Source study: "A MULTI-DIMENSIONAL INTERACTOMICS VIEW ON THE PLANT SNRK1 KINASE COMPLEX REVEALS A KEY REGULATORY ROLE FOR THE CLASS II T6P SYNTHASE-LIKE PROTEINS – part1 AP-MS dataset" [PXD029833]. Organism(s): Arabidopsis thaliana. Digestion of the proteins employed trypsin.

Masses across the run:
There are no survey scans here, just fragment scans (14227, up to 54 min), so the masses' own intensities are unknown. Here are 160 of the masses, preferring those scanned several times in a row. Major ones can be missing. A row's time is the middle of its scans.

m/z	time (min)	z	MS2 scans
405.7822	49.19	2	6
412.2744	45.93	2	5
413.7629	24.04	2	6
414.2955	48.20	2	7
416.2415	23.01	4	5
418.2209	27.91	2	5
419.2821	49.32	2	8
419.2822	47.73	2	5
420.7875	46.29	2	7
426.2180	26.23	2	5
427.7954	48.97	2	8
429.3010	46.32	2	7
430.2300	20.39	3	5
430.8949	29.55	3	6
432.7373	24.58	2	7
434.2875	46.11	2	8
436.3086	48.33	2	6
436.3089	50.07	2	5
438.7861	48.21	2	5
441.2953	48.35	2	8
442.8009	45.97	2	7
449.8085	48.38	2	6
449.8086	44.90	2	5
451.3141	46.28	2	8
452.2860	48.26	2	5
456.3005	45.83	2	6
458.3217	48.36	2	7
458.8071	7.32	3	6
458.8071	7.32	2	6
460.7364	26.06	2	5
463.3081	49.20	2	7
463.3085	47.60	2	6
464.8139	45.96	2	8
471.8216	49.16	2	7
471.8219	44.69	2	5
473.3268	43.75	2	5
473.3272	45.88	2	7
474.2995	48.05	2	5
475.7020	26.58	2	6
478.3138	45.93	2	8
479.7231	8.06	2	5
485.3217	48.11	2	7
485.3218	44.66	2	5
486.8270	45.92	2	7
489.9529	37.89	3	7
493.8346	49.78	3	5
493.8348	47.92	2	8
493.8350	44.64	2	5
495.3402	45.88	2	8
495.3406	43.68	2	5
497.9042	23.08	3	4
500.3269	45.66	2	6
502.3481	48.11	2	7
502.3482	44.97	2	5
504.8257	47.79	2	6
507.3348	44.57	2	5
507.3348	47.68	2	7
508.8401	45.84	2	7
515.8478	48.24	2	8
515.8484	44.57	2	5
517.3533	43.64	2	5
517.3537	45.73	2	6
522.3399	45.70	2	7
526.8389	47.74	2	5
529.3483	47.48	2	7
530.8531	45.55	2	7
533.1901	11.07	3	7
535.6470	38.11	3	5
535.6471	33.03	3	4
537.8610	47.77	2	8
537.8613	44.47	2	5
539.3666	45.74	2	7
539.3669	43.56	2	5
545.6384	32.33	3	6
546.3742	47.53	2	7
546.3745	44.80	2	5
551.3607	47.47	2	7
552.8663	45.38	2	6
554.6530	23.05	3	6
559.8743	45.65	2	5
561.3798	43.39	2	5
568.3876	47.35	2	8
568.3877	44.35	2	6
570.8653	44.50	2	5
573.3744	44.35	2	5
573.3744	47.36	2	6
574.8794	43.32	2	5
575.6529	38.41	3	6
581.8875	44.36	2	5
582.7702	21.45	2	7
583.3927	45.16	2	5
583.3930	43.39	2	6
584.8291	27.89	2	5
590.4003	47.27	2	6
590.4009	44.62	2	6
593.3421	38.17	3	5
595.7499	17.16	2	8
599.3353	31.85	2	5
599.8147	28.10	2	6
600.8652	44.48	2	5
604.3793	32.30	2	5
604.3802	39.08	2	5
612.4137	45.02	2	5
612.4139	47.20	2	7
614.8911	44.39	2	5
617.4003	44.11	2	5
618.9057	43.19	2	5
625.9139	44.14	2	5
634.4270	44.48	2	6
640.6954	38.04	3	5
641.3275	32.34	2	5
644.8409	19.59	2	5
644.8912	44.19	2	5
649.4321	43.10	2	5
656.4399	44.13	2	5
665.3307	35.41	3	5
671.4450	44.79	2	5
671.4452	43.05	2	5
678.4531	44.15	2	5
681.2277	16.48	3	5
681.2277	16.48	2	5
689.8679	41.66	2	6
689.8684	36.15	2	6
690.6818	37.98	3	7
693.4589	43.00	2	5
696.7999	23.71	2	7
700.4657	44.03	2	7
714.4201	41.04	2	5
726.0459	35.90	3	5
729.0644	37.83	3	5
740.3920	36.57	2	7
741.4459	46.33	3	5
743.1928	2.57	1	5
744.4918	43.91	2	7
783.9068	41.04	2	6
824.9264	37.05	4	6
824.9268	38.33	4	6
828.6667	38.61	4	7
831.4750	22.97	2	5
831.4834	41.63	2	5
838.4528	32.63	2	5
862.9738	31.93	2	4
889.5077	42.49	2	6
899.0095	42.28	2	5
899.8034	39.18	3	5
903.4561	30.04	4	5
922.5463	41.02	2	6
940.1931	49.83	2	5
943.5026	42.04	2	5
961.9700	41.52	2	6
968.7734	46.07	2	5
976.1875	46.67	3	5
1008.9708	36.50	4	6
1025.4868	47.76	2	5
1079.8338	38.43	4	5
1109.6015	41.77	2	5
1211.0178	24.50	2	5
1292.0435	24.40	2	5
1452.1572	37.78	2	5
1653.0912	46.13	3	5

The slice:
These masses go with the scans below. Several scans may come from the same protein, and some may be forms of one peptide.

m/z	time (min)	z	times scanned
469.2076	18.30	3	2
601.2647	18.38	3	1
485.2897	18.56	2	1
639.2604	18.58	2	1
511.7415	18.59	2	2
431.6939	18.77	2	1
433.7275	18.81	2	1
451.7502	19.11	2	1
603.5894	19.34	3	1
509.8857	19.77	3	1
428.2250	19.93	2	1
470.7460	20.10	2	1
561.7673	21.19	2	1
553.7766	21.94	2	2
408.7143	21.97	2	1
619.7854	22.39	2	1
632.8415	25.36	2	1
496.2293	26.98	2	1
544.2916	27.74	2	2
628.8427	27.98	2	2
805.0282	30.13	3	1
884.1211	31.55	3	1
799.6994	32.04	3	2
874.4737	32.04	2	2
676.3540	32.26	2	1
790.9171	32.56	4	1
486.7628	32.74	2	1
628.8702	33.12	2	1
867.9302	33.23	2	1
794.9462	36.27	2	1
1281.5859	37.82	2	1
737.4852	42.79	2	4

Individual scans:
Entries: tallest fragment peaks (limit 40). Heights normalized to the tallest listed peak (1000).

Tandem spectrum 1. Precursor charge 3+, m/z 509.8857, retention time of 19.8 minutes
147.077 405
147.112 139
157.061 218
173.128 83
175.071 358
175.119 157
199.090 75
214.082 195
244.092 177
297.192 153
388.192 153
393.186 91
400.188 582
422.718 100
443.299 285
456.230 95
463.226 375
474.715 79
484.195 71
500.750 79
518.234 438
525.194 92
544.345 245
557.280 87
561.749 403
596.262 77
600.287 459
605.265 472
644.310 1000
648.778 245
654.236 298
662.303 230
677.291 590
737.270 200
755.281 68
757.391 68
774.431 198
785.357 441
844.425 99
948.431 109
Explained peaks: 175.119 y1, 463.226 y5, 600.287 y6, 785.357 y8, 393.186 y8^2+, 948.431 y9, 474.715 y9^2+, 518.234 y10^2+, 561.749 y11^2+, 605.265 y12^2+, 648.778 y13^2+, 677.291 y14^2+, 175.071 b2, 388.192 y4-H2O, 596.262 y12-H2O^2+, 157.061 b2-H2O, 214.082 b3-H2O, 147.077 a2
Likeliest peptide: SSGSSSSYGQHGSGSR [secure]
From: Hornerin (HRNR, Q86YZ3, Homo sapiens), a common contaminant

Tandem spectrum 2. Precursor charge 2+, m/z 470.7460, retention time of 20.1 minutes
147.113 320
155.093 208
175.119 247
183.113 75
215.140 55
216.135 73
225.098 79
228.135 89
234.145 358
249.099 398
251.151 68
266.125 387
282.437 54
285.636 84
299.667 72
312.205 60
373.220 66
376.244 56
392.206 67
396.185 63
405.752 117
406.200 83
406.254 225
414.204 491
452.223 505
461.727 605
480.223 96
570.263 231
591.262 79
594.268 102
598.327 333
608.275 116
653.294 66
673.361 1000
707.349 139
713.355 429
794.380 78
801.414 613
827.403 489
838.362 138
Explained peaks: 147.113 y1, 234.145 y2, 598.327 y5, 299.667 y5^2+, 713.355 y6, 827.403 y7, 414.204 y7^2+, 228.135 b2, 480.223 b4, 608.275 b5, 707.349 b6, 794.380 b7, 216.135 y2-H2O, 452.223 a4
Likeliest peptide: LNDHQVSK [secure]
From: Protein SLOW WALKER 1 (SWA1, O82266)

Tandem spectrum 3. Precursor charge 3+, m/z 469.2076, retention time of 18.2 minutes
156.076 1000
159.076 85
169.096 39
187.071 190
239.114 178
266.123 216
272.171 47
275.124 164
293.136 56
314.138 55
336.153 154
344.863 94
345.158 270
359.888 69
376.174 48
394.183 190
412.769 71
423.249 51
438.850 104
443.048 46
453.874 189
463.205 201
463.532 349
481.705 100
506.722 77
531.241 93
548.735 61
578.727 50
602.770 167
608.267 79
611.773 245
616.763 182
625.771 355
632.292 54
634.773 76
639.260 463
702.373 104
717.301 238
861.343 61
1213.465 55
Explained peaks: 156.076 y1, 293.136 y2, 394.183 y3, 531.241 y4, 266.123 y4^2+, 632.292 y5, 345.158 y6^2+, 481.705 y9^2+, 639.260 y12^2+, 717.301 b7, 506.722 b10^2+, 625.771 b12^2+, 275.124 y2-H2O, 376.174 y3-H2O, 336.153 y6-H2O^2+, 169.096 b2-NH3, 548.735 b11-NH3^2+, 616.763 b12-H2O^2+, 463.205 p-H2O^3+, 463.532 p-NH3^3+, 159.076 int(TG), 187.071 int(GE), 239.114 int(TH)
Likeliest peptide: KGEETGDGTHTHH [secure]
From: NADH dehydrogenase [ubiquinone] iron-sulfur protein 5-B (At3g62790, Q9LZI6)

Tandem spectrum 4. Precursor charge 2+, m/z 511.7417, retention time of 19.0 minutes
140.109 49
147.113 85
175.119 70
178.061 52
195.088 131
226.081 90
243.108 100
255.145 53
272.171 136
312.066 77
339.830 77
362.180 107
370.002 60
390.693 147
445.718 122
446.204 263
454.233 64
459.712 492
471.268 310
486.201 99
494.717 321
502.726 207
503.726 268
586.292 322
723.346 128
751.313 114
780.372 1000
Explained peaks: 175.119 y1, 272.171 y2, 471.268 y4, 586.292 y5, 723.346 y6, 362.180 y6^2+, 780.372 y7, 390.693 y7^2+, 243.108 b2, 751.313 b7, 255.145 y2-NH3, 445.718 y8-H2O^2+, 446.204 y8-NH3^2+, 226.081 b2-NH3, 195.088 int(GH)
Likeliest peptide: NQGHDQAPR [secure]
From: Calmodulin-like protein 12 (CML12, P25071)

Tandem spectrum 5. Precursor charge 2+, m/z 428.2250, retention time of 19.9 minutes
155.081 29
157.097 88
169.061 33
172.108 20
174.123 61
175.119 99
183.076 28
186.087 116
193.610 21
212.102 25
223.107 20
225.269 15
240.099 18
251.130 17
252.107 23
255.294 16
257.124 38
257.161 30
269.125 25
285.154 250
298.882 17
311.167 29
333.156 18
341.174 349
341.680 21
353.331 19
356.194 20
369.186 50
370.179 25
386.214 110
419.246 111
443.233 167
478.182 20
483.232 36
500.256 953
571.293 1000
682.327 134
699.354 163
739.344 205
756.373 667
Explained peaks: 175.119 y1, 386.214 y3, 443.233 y4, 500.256 y5, 571.293 y6, 699.354 y7, 756.373 y8, 157.097 b2, 285.154 b3, 356.194 b4, 369.186 y3-NH3, 483.232 y5-NH3, 682.327 y7-NH3, 739.344 y8-NH3, 370.179 y8-NH3^2+, 257.161 a3, 155.081 int(GP), 186.087 int(GQ), 212.102 int(PN), 257.124 int(GQA), 269.125 int(GPN)
Likeliest peptide: VGQAGGPNR [secure]
From: Chorismate synthase (CBE1, Q56YR0)

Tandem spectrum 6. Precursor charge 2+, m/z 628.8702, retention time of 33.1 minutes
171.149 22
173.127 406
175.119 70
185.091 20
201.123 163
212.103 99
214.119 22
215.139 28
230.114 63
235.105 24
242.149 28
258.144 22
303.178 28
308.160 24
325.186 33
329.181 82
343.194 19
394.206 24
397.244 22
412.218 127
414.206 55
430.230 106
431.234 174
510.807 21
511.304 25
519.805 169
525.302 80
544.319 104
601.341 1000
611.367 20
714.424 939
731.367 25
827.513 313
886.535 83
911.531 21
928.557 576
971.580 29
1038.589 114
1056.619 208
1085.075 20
Explained peaks: 175.119 y1, 303.178 y2, 431.234 y3, 544.319 y4, 601.341 y5, 714.424 y6, 827.513 y7, 928.557 y8, 1056.619 y9, 201.123 b2, 329.181 b3, 430.230 b4, 414.206 y3-NH3, 911.531 y8-NH3, 519.805 y9-H2O^2+, 412.218 b4-H2O, 525.302 b5-H2O, 173.127 a2, 212.103 int(QT-H2O), 215.139 int(TL), 230.114 int(QT), 242.149 int(LQ)
Likeliest peptide: SLQTLLGIQQR [secure]
From: Chorismate synthase (CBE1, Q56YR0)

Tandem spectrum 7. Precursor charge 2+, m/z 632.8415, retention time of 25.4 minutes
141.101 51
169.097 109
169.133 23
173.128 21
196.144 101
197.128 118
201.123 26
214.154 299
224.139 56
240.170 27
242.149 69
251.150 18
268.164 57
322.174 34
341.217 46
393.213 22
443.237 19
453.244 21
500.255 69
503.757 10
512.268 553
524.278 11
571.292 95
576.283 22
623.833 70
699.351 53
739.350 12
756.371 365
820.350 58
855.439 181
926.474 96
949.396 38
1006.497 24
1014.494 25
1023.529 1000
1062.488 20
Compared with scan 5, the neutral mass is about 409.23 Da heavier. Recurring here: that scan's y4, y5, y6, y7 and y8.
Explained peaks: 443.237 y4, 500.255 y5, 571.292 y6, 699.351 y7, 756.371 y8, 855.439 y9, 926.474 y10, 1023.529 y11, 512.268 y11^2+, 242.149 b2, 739.350 y8-NH3, 1006.497 y11-NH3, 503.757 y11-NH3^2+, 224.139 b2-H2O, 322.174 b3-NH3, 393.213 b4-NH3, 214.154 a2, 623.833 p-H2O^2+, 141.101 int(PA-CO), 169.097 int(PA), 268.164 int(PAV), 453.244 int(PAVGQ), 524.278 int(PAVGQA)
Likeliest peptide: QIPAVGQAGGPNR [secure]
From: Chorismate synthase (CBE1, Q56YR0)

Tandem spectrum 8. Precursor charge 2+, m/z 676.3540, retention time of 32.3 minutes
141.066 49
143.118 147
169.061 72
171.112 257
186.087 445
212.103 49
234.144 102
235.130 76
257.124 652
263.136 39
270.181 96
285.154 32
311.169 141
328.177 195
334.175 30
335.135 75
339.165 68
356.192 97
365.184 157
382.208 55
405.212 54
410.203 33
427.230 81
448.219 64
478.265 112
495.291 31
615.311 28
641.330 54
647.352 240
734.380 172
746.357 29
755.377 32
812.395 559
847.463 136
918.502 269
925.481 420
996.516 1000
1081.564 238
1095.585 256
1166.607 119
Explained peaks: 234.144 y2, 365.184 y3, 478.265 y4, 641.330 y5, 755.377 y6, 812.395 y7, 925.481 y8, 996.516 y9, 1095.585 y10, 186.087 b2, 257.124 b3, 356.192 b4, 427.230 b5, 169.061 b2-NH3, 339.165 b4-NH3, 410.203 b5-NH3, 143.118 int(AV-CO), 171.112 int(AV), 285.154 int(NAV), 335.135 int(GNY), 448.219 int(LGNY)
Likeliest peptide: ANAVALGNYLMSK [secure]
From: Serine hydroxymethyltransferase 4 (SHM4, O23254)

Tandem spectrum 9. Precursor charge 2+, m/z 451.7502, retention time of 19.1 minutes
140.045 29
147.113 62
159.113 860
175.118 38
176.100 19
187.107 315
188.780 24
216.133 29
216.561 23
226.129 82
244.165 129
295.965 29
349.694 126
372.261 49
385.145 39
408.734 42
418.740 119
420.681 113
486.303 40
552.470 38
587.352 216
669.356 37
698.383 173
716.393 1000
Explained peaks: 147.113 y1, 244.165 y2, 372.261 y3, 486.303 y4, 587.352 y5, 716.393 y6, 187.107 b2, 698.383 y6-H2O, 349.694 y6-H2O^2+, 159.113 a2
Likeliest peptide: SVETNKPK [secure]
From: Large ribosomal subunit protein uL1c (RPL1, Q9LY66)

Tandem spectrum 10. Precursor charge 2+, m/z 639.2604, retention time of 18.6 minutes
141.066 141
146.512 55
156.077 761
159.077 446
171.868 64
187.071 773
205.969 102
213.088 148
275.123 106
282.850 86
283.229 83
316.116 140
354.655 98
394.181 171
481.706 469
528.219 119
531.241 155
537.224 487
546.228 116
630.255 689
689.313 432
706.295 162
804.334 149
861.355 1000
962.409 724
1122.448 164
Compared with scan 3, this peptide measures about 128.09 Da lighter. Recurring here: that scan's y1, y3, y4 and y9^2+.
Explained peaks: 156.077 y1, 394.181 y3, 531.241 y4, 689.313 y6, 804.334 y7, 861.355 y8, 962.409 y9, 481.706 y9^2+, 546.228 y10^2+, 187.071 b2, 316.116 b3, 1122.448 b11, 275.123 y2-H2O, 537.224 y10-H2O^2+, 159.077 a2, 630.255 p-H2O^2+
Likeliest peptide: GEETGDGTHTHH [secure]
From: NADH dehydrogenase [ubiquinone] iron-sulfur protein 5-B (At3g62790, Q9LZI6)

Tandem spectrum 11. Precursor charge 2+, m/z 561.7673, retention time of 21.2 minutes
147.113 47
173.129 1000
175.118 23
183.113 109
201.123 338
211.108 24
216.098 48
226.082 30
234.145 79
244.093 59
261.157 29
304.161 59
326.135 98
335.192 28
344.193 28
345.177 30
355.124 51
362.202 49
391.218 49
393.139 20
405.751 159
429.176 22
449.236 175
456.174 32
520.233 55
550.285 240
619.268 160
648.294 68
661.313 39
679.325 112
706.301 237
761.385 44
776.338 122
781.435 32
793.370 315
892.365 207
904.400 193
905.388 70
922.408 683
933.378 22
Explained peaks: 147.113 y1, 234.145 y2, 362.202 y3, 449.236 y4, 550.285 y5, 679.325 y6, 793.370 y7, 922.408 y8, 201.123 b2, 344.193 y3-H2O, 345.177 y3-NH3, 661.313 y6-H2O, 776.338 y7-NH3, 904.400 y8-H2O, 905.388 y8-NH3, 183.113 b2-H2O, 173.129 a2, 216.098 int(SQ), 226.082 int(EN-H2O), 244.093 int(EN)
Likeliest peptide: SIENETSQSK [secure]
From: hypothetical protein (AT9943_LOCUS13796, A0A7G2ERR2)

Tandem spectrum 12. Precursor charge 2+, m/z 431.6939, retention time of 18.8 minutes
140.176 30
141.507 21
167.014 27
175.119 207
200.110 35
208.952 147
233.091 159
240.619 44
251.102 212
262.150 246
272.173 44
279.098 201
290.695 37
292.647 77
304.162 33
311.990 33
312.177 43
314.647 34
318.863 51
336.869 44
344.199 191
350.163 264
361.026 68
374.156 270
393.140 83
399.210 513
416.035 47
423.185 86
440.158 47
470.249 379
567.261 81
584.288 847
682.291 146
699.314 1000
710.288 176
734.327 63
Explained peaks: 175.119 y1, 262.150 y2, 399.210 y3, 470.249 y4, 584.288 y5, 292.647 y5^2+, 699.314 y6, 350.163 y6^2+, 279.098 b2, 393.140 b3, 567.261 y5-NH3, 682.291 y6-NH3, 251.102 a2, 423.185 p-NH3^2+
Likeliest peptide: YDNAHSR [secure]
From: a variant or close relative of Zinc finger CCCH domain-containing protein 42 (At3g47120, Q9SD61)

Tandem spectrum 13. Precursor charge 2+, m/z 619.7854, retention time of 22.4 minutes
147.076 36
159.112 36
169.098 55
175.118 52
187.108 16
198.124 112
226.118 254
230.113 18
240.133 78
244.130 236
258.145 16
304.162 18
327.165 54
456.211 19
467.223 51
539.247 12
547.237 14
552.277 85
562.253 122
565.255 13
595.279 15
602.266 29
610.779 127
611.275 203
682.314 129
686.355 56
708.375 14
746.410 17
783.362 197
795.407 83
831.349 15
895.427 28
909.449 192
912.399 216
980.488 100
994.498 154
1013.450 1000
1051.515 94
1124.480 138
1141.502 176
Explained peaks: 175.118 y1, 304.162 y2, 467.223 y3, 595.279 y4, 682.314 y5, 783.362 y6, 912.399 y7, 1013.450 y8, 1141.502 y9, 226.118 b2, 327.165 b3, 456.211 b4, 1124.480 y9-NH3, 562.253 y9-H2O^2+, 539.247 b5-H2O, 198.124 a2, 610.779 p-H2O^2+, 611.275 p-NH3^2+, 230.113 int(QT)
Likeliest peptide: PQTETSQYER [secure]
From: Chorismate synthase (CBE1, Q56YR0)

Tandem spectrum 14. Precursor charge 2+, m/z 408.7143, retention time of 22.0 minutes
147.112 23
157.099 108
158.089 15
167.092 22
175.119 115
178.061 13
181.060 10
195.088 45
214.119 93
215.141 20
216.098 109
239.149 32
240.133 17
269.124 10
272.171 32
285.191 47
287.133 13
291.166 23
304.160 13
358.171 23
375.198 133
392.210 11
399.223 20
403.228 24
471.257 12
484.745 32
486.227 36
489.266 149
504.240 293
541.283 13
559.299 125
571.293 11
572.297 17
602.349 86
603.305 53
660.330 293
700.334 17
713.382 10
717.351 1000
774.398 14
Explained peaks: 175.119 y1, 304.160 y2, 375.198 y3, 504.240 y4, 603.305 y5, 660.330 y6, 717.351 y7, 157.099 b2, 214.119 b3, 287.133 y2-NH3, 358.171 y3-NH3, 486.227 y4-H2O
Likeliest peptide: VGGVEAER [secure]
From: Uncharacterized protein (Q9FMN9)

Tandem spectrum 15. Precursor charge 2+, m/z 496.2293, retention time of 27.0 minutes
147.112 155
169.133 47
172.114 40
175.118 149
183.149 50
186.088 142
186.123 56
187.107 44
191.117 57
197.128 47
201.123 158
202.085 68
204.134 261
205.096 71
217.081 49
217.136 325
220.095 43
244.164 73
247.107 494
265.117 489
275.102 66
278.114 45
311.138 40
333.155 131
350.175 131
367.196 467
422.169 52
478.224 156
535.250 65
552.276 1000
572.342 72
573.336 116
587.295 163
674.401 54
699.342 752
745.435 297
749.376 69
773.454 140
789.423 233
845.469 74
Explained peaks: 147.112 y1, 204.134 y2, 367.196 y3, 552.276 y5, 699.342 y6, 350.175 y6^2+, 186.123 y2-H2O, 187.107 y2-NH3, 478.224 y4-NH3, 535.250 y5-NH3, 275.102 b2-H2O, 422.169 b3-H2O, 265.117 a2, 186.088 int(GQ), 205.096 int(FG), 311.138 int(YF), 333.155 int(FGQ)
Likeliest peptide: EYFGQYGK [probable]
From: Uncharacterized protein (At3g45630, A0A654FD35)

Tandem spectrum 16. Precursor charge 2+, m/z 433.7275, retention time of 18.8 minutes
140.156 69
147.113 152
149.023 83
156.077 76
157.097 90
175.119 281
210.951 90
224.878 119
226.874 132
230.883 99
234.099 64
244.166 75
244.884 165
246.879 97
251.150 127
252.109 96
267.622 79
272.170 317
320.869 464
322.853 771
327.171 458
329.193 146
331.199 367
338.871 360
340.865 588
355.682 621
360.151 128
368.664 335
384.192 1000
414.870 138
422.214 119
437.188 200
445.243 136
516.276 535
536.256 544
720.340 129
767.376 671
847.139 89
Explained peaks: 147.113 y1, 331.199 y3, 445.243 y4, 516.276 y5, 327.171 y6^2+, 355.682 y7^2+, 767.376 y8, 384.192 y8^2+, 157.097 b2, 422.214 b5, 536.256 b6, 720.340 b8, 252.109 int(GGH)
Likeliest peptide: VGGHANPSK [secure]
From: Chorismate synthase (CBE1, Q56YR0)

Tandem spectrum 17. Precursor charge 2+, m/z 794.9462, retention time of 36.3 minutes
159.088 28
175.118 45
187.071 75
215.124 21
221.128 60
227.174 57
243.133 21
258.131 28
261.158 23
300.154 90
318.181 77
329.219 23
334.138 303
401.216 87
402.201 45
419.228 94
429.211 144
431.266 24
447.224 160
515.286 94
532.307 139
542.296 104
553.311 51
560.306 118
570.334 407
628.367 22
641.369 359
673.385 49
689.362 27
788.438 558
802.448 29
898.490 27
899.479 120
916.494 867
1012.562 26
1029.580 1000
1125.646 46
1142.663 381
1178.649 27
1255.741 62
Explained peaks: 175.118 y1, 570.334 y6, 641.369 y7, 788.438 y8, 916.494 y9, 1029.580 y10, 1142.663 y11, 1255.741 y12, 187.071 b2, 334.138 b3, 447.224 b4, 560.306 b5, 673.385 b6, 553.311 y6-NH3, 1012.562 y10-NH3, 1125.646 y11-NH3, 429.211 b4-H2O, 542.296 b5-H2O, 419.228 a4, 532.307 a5, 227.174 int(LL), 261.158 int(FL), 318.181 int(GFL), 431.266 int(GFLL)
Likeliest peptide: EGFLLLQFAPAAGVR [secure]
From: Single-stranded DNA-binding protein WHY3, chloroplastic (WHY3, Q66GR6)

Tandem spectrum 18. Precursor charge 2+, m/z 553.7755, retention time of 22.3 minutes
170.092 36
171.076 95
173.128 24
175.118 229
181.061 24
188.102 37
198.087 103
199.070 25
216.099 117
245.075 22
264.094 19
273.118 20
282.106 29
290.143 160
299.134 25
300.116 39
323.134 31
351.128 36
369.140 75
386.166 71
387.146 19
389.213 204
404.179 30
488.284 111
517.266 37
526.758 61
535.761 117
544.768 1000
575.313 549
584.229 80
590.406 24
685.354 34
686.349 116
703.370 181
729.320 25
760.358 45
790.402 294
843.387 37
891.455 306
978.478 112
Explained peaks: 175.118 y1, 290.143 y2, 389.213 y3, 488.284 y4, 575.313 y5, 703.370 y6, 790.402 y7, 891.455 y8, 978.478 y9, 216.099 b2, 404.179 b4, 273.118 y2-NH3, 685.354 y6-H2O, 686.349 y6-NH3, 198.087 b2-H2O, 199.070 b2-NH3, 299.134 b3-H2O, 300.116 b3-NH3, 386.166 b4-H2O, 387.146 b4-NH3, 188.102 a2, 544.768 p-H2O^2+
Likeliest peptide: QSTSQSVVDR [secure]
From: Uncharacterized protein (Q9FMN9)

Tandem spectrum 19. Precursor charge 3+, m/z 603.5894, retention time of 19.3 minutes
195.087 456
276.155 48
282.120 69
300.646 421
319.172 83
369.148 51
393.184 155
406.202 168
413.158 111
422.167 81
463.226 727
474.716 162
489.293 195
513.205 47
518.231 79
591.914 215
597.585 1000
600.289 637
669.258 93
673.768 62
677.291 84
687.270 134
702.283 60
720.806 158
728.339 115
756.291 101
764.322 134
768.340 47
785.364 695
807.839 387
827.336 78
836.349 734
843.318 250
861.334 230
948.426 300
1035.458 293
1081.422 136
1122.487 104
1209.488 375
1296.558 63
Relative to scan 1, this peptide measures about 281.11 Da heavier. Shared peaks include scan 1's y5, y6, y8, y8^2+, y9, y9^2+, y10^2+ and y14^2+.
Explained peaks: 319.172 y3, 406.202 y4, 463.226 y5, 600.289 y6, 300.646 y6^2+, 728.339 y7, 785.364 y8, 393.184 y8^2+, 948.426 y9, 474.716 y9^2+, 1035.458 y10, 518.231 y10^2+, 1122.487 y11, 1296.558 y13, 677.291 y14^2+, 720.806 y15^2+, 764.322 y16^2+, 807.839 y17^2+, 836.349 y18^2+, 195.087 b2, 282.120 b3, 369.148 b4, 513.205 b6, 687.270 b8, 861.334 b10, 1081.422 b12, 1209.488 b13, 673.768 b14^2+, 702.283 b15^2+, 768.340 y8-NH3, 827.336 y18-H2O^2+, 669.258 b8-H2O, 756.291 b9-H2O, 843.318 b10-H2O, 422.167 b10-H2O^2+, 597.585 p-H2O^3+
Likeliest peptide: HGSSSGSSSSYGQHGSGSR [secure]
From: Hornerin (HRNR, Q86YZ3, Homo sapiens), a common contaminant

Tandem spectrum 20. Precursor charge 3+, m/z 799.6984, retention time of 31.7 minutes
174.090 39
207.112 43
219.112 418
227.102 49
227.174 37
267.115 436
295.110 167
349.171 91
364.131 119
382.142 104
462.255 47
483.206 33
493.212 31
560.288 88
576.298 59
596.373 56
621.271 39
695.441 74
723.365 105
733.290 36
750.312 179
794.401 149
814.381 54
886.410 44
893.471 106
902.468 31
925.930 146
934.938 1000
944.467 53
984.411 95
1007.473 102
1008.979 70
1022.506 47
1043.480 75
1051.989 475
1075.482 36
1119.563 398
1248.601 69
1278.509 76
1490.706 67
Explained peaks: 349.171 y3, 462.255 y4, 576.298 y5, 723.365 y6, 794.401 y7, 893.471 y8, 1022.506 y9, 1119.563 y10, 560.288 y10^2+, 1248.601 y11, 1490.706 y13, 814.381 y14^2+, 886.410 y16^2+, 934.938 y17^2+, 1051.989 y19^2+, 295.110 b2, 382.142 b3, 1278.509 b11, 925.930 y17-H2O^2+, 1043.480 y19-NH3^2+, 364.131 b3-H2O, 267.115 a2, 219.112 int(AF), 227.102 int(EP), 493.212 int(PGSHN), 621.271 int(PGSHNQ)
Likeliest peptide: YMSFPGSHNQEPEVAFNISDK [secure]
From: Chorismate synthase (CBE1, Q56YR0)

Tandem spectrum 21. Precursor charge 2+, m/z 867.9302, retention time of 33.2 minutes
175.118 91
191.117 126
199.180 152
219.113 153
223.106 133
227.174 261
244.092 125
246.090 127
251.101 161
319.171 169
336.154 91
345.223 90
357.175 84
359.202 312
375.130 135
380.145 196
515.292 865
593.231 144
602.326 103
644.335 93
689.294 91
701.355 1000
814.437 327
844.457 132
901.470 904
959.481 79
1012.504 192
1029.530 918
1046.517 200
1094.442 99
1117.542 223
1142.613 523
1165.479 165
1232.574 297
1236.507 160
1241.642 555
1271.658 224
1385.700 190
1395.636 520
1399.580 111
Explained peaks: 175.118 y1, 319.171 y3, 515.292 y5, 644.335 y6, 701.355 y7, 814.437 y8, 901.470 y9, 1029.530 y10, 1142.613 y11, 1271.658 y12, 1385.700 y13, 219.113 b2, 1012.504 y10-NH3, 689.294 b6-NH3, 191.117 a2, 244.092 int(NE), 246.090 int(MN), 357.175 int(NEL), 375.130 int(MNE)
Likeliest peptide: AFMNELQSIGEPVSGR [secure]
From: Chorismate synthase (CBE1, Q56YR0)

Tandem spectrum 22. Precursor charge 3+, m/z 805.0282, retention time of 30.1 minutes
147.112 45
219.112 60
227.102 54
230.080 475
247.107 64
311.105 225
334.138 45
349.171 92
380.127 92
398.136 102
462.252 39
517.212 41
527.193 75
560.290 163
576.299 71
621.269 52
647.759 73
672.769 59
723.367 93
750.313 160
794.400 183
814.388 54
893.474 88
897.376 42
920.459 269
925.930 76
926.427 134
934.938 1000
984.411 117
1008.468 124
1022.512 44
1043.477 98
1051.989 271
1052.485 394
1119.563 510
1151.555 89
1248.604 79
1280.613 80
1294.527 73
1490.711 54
Relative to scan 20, this peptide measures about 15.99 Da heavier. Shared peaks include scan 20's y9, y10, y10^2+, y11, y13, y14^2+, y17^2+ and y19^2+. Shifted by that mass: scan 20's b2 to 311.105, b3 to 398.136, b11 to 1294.527.
Explained peaks: 147.112 y1, 349.171 y3, 462.252 y4, 576.299 y5, 723.367 y6, 794.400 y7, 893.474 y8, 1022.512 y9, 1119.563 y10, 560.290 y10^2+, 1248.604 y11, 1490.711 y13, 814.388 y14^2+, 934.938 y17^2+, 1008.468 y18^2+, 1051.989 y19^2+, 311.105 b2, 398.136 b3, 1294.527 b11, 647.759 b11^2+, 925.930 y17-H2O^2+, 926.427 y17-NH3^2+, 1043.477 y19-NH3^2+, 247.107 b2-CH4SO, 334.138 b3-CH4SO, 380.127 b3-H2O, 527.193 b4-H2O, 219.112 int(AF), 227.102 int(EP), 621.269 int(PGSHNQ), 1052.485 y19^2+ isotope
Likeliest peptide: YM[+15.9949]SFPGSHNQEPEVAFNISDK [secure]
From: Chorismate synthase (CBE1, Q56YR0)

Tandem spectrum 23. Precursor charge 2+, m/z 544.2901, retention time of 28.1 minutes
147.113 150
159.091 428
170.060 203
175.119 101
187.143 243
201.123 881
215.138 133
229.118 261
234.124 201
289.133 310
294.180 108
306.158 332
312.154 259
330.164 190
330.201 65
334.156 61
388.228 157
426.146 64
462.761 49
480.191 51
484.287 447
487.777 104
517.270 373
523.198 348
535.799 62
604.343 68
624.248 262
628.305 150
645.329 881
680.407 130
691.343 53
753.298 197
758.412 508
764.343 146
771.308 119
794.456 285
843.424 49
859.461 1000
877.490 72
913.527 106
Explained peaks: 175.119 y1, 388.228 y3, 517.270 y4, 645.329 y5, 758.412 y6, 859.461 y7, 229.118 b2, 330.164 b3, 628.305 y5-NH3, 312.154 b3-H2O, 201.123 a2, 187.143 int(IT-CO), 215.138 int(IT)
Likeliest peptide: DITLQEVNR [secure]
From: Cell division protein FtsZ homolog 1, chloroplastic (FTSZ1, Q42545)

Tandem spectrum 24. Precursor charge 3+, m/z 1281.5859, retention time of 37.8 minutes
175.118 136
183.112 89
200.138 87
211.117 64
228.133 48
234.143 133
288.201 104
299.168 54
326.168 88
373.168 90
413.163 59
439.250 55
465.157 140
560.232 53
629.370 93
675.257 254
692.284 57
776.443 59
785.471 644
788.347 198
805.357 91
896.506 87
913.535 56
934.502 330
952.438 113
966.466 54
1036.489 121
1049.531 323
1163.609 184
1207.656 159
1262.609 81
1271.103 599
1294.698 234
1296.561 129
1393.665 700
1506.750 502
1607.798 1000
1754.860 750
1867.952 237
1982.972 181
Explained peaks: 234.143 y2, 785.471 y7, 913.535 y8, 1207.656 y10, 1294.698 y11, 299.168 b3, 1296.561 b11, 896.506 y8-NH3
Likeliest peptide: GLQYM[+15.9949]EMEANLSN[+0.9840]SEVDIDEDFSFFQPLDLISK selected as M+1 [outside chance] or GLQYM[+15.9949]EMEANLSNSEVDIDEDFSFFQPLDLISK selected as M+2 [outside chance] or GLQYMEM[+15.9949]EANLSNSEVDIDEDFSFFQPLDLISK selected as M+2 [outside chance]
From: WD40 repeat-containing protein HOS15 (HOS15, Q9FN19), if the peptide is right

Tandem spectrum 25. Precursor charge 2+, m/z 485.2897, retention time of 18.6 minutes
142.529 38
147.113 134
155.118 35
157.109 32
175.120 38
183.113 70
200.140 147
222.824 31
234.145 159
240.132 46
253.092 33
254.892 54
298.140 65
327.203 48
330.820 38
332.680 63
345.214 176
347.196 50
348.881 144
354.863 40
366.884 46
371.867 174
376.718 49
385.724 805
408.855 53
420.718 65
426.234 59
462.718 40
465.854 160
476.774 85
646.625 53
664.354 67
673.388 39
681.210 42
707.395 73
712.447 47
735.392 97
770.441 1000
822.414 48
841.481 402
Explained peaks: 147.113 y1, 345.214 y3, 673.388 y6, 770.441 y7, 385.724 y7^2+, 841.481 y8, 200.140 b2, 327.203 y3-H2O, 376.718 y7-H2O^2+, 183.113 b2-NH3, 240.132 b5-H2O^2+, 476.774 p-NH3^2+, 298.140 int(PAE), 426.234 int(PAEK)
Likeliest peptide: KAPAEKPTK [probable]
From: High mobility group B protein 1 (HMGB1, O49595)

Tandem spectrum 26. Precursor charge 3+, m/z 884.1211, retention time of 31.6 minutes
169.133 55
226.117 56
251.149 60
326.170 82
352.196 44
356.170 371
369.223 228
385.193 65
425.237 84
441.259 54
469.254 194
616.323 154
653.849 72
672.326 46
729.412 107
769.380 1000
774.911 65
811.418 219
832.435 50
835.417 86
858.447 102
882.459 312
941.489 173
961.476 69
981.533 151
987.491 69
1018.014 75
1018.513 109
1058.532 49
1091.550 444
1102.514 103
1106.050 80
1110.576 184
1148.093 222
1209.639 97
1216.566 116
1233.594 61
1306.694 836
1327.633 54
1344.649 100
Explained peaks: 369.223 y3, 672.326 y6, 769.380 y7, 385.193 y7^2+, 882.459 y8, 981.533 y9, 1110.576 y10, 1209.639 y11, 1306.694 y12, 653.849 y12^2+, 774.911 y14^2+, 832.435 y15^2+, 961.476 y17^2+, 1018.014 y18^2+, 1091.550 y19^2+, 1148.093 y20^2+, 811.418 y21^3+, 356.170 b3, 469.254 b4, 616.323 b5, 729.412 b6, 858.447 b7, 987.491 b8, 1102.514 b9, 1216.566 b10, 1344.649 b11, 835.417 b14^2+, 941.489 b16^2+, 352.196 y3-NH3, 1327.633 b11-NH3, 441.259 a4, 251.149 int(HL), 326.170 int(PVE), 425.237 int(PVEV), 1018.513 y18^2+ isotope
Likeliest peptide: FAHLFLEEDNKPVEVLPSSEPPR [secure]
From: Chorismate synthase (CBE1, Q56YR0)

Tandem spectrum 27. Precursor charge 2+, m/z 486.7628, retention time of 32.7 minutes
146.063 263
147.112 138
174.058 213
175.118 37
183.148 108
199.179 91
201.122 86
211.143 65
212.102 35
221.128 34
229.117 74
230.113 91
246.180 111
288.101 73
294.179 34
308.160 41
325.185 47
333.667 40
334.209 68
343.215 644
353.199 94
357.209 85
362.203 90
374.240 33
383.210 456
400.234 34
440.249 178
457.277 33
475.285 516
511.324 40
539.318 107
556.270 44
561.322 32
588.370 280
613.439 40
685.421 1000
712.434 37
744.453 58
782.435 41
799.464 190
Explained peaks: 147.112 y1, 246.180 y2, 374.240 y3, 475.285 y4, 588.370 y5, 685.421 y6, 343.215 y6^2+, 799.464 y7, 400.234 y7^2+, 174.058 b1, 288.101 b2, 357.209 y3-NH3, 457.277 y4-H2O, 334.209 y6-H2O^2+, 782.435 y7-NH3, 146.063 a1, 183.148 int(PL-CO), 211.143 int(PL), 212.102 int(NP), 230.113 int(TQ), 325.185 int(NPL), 440.249 int(PLTQ), 539.318 int(PLTQV)
Likeliest peptide: [+42.0106]-MNPLTQVK [secure]
From: Zinc finger CCCH domain-containing protein 42 (At3g47120, Q9SD61)

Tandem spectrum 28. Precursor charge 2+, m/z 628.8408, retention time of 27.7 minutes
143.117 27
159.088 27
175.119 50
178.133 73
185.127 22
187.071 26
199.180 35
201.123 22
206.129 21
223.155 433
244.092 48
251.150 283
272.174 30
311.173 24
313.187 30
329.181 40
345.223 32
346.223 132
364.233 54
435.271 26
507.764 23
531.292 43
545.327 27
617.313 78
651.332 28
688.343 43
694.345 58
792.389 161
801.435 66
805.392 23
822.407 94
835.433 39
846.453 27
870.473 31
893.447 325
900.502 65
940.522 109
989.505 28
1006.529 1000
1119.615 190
Explained peaks: 175.119 y1, 345.223 y3, 531.292 y5, 694.345 y6, 822.407 y7, 893.447 y8, 1006.529 y9, 1119.615 y10, 251.150 b2, 364.233 b3, 435.271 b4, 989.505 y9-NH3, 346.223 b3-H2O, 223.155 a2, 185.127 int(LA), 187.071 int(GE), 313.187 int(LAQ)
Likeliest peptide: HILAQYGELGR [secure]
From: hypothetical protein (AT9943_LOCUS13796, A0A7G2ERR2)

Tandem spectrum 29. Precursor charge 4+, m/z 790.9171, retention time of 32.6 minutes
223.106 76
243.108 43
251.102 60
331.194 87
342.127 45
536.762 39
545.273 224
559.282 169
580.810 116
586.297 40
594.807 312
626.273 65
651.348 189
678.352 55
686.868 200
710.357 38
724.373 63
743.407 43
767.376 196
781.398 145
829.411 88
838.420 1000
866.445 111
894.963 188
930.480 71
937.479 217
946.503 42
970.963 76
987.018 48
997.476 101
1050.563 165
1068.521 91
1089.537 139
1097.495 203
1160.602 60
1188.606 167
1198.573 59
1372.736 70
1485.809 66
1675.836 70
Explained peaks: 331.194 y3, 710.357 y7, 767.376 y8, 866.445 y9, 937.479 y10, 1050.563 y11, 1675.836 y17, 838.420 y17^2+, 559.282 y17^3+, 894.963 y18^2+, 930.480 y19^2+, 987.018 y20^2+, 243.108 b2, 724.373 b6, 781.398 b7, 1089.537 b11, 545.273 b11^2+, 1188.606 b12, 594.807 b12^2+, 651.348 b13^2+, 1372.736 b14, 686.868 b14^2+, 1485.809 b15, 743.407 b15^2+, 829.411 y17-H2O^2+, 536.762 b11-NH3^2+, 586.297 b12-NH3^2+, 678.352 b14-NH3^2+, 342.127 int(PED), 626.273 int(PEDGNL)
Likeliest peptide: NQIRPDGPPGGVLALPEDGNLLAVGGHANPSK [probable]
From: Chorismate synthase (CBE1, Q56YR0)

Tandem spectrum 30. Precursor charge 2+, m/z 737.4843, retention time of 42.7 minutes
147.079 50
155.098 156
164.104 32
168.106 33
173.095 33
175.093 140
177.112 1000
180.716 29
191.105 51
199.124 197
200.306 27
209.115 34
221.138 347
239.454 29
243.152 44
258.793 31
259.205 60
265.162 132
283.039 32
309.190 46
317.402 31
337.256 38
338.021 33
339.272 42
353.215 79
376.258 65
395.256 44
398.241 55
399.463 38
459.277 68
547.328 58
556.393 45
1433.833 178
Explained peaks: none made
Likeliest peptide: not identified

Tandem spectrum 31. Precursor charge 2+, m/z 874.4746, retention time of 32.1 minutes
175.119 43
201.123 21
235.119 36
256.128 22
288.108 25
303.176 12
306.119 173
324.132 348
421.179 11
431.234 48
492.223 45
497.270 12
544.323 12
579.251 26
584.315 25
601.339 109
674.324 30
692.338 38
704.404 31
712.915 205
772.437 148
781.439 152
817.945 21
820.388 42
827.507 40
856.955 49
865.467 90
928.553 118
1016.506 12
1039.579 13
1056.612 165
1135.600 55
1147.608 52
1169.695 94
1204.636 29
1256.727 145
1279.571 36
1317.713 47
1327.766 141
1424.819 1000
Against scan 6, the neutral mass is about 491.21 Da heavier. Shared peaks include scan 6's y1, y2, y3, y4, y5, y7, y8 and y9. Shifted by that mass: scan 6's b2 to 692.338 (b7 here), b3 to 820.388 (b8 here).
Explained peaks: 175.119 y1, 303.176 y2, 431.234 y3, 544.323 y4, 601.339 y5, 827.507 y7, 928.553 y8, 1056.612 y9, 1169.695 y10, 1256.727 y11, 1327.766 y12, 1424.819 y13, 712.915 y13^2+, 781.439 y14^2+, 324.132 b3, 421.179 b4, 492.223 b5, 579.251 b6, 692.338 b7, 820.388 b8, 1147.608 b11, 1204.636 b12, 1317.713 b13, 584.315 y5-NH3, 1039.579 y9-NH3, 704.404 y13-NH3^2+, 772.437 y14-H2O^2+, 306.119 b3-H2O, 674.324 b7-H2O, 1016.506 b10-H2O, 865.467 p-H2O^2+, 201.123 int(SL), 235.119 int(HP), 256.128 int(PAS), 497.270 int(PASLQ)
Likeliest peptide: GEHPASLQTLLGIQQR [secure]
From: Chorismate synthase (CBE1, Q56YR0)

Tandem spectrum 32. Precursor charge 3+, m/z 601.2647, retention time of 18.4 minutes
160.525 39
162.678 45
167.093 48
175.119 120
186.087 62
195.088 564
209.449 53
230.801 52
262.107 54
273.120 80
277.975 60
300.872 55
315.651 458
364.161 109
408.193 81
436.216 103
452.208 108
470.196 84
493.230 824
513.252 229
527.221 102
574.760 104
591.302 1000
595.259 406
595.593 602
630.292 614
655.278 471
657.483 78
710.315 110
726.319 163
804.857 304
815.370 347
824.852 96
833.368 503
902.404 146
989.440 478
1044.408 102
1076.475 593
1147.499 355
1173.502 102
Explained peaks: 175.119 y1, 436.216 y4, 493.230 y5, 630.292 y6, 315.651 y6^2+, 815.370 y8, 408.193 y8^2+, 902.404 y9, 989.440 y10, 1076.475 y11, 1147.499 y12, 710.315 y15^2+, 195.088 b2, 470.196 b5, 527.221 b6, 655.278 b7, 726.319 b8, 167.093 a2, 595.259 p-H2O^3+, 595.593 p-NH3^3+, 186.087 int(GQ), 273.120 int(SGQ)
Likeliest peptide: HGSTSGQASSSGQHGSSSR [secure]
From: Hornerin (HRNR, Q86YZ3, Homo sapiens), a common contaminant

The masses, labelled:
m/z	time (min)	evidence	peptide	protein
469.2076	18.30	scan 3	KGEETGDGTHTHH	At3g62790
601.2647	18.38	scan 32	HGSTSGQASSSGQHGSSSR	HRNR of Homo sapiens, a contaminant
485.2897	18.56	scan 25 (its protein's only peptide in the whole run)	KAPAEKPTK	HMGB1 (rests on one peptide)
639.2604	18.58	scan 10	GEETGDGTHTHH	At3g62790
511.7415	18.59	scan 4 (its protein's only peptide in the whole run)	NQGHDQAPR	CML12 (rests on one peptide)
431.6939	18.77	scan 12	YDNAHSR	a variant or close relative of At3g47120
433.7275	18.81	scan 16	VGGHANPSK	CBE1
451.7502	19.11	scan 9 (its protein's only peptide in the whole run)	SVETNKPK	RPL1 (rests on one peptide)
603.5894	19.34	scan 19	HGSSSGSSSSYGQHGSGSR	HRNR of Homo sapiens, a contaminant
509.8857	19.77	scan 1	SSGSSSSYGQHGSGSR	HRNR of Homo sapiens, a contaminant
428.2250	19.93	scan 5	VGQAGGPNR	CBE1
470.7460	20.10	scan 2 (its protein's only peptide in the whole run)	LNDHQVSK	SWA1 (rests on one peptide)
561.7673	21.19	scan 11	SIENETSQSK	hypothetical protein (A0A7G2ERR2)
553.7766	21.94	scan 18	QSTSQSVVDR	Uncharacterized protein (Q9FMN9)
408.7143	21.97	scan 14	VGGVEAER	Uncharacterized protein (Q9FMN9)
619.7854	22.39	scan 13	PQTETSQYER	CBE1
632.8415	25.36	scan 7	QIPAVGQAGGPNR	CBE1
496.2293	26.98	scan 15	EYFGQYGK	Uncharacterized protein (A0A654FD35)
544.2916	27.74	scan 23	DITLQEVNR	FTSZ1
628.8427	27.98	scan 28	HILAQYGELGR	hypothetical protein (A0A7G2ERR2)
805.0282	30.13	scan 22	YM[+15.9949]SFPGSHNQEPEVAFNISDK	CBE1
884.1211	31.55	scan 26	FAHLFLEEDNKPVEVLPSSEPPR	CBE1
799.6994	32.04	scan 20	YMSFPGSHNQEPEVAFNISDK	CBE1
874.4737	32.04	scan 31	GEHPASLQTLLGIQQR	CBE1
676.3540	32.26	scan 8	ANAVALGNYLMSK	SHM4
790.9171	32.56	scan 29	NQIRPDGPPGGVLALPEDGNLLAVGGHANPSK	CBE1
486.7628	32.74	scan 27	[+42.0106]-MNPLTQVK	At3g47120
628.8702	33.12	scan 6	SLQTLLGIQQR	CBE1
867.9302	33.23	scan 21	AFMNELQSIGEPVSGR	CBE1
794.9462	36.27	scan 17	EGFLLLQFAPAAGVR	WHY3
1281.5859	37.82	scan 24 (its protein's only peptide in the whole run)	GLQYM[+15.9949]EMEANLSN[+0.9840]SEVDIDEDFSFFQPLDLISK selected as M+1 (only a guess)	HOS15, if the peptide is right (rests on one peptide)
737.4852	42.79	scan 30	likely an ethoxylated polymer, one of a series 44.026 Da apart in neutral mass	-

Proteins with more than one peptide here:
- Scans 1, 19 and 32: 3 peptides of Hornerin (HRNR, Q86YZ3, Homo sapiens), a common contaminant. These scans cover residues 276-291, 377-395 and 973-991 of its 2850 residues.
- Scans 3 and 10: 2 peptides of NADH dehydrogenase [ubiquinone] iron-sulfur protein 5-B (At3g62790, Q9LZI6). These scans cover residues 71-83 of its 83 residues.
- Scans 5, 6, 7, 13, 16, 20, 21, 22, 26, 29 and 31: 10 peptides of Chorismate synthase (CBE1, Q56YR0). These scans cover residues 322-331, 483-505, 674-689, 713-765, 943-958 and 964-976 of its 991 residues.
- Scans 11 and 28: 2 peptides of hypothetical protein (AT9943_LOCUS13796, A0A7G2ERR2). These scans cover residues 167-177 and 332-341 of its 356 residues.
- Scans 12 and 27: 2 peptides of Zinc finger CCCH domain-containing protein 42 (At3g47120, Q9SD61) or of its close relatives.
- Scans 14 and 18: 2 peptides of Uncharacterized protein (Q9FMN9). These scans cover residues 87-96 and 189-196 of its 225 residues.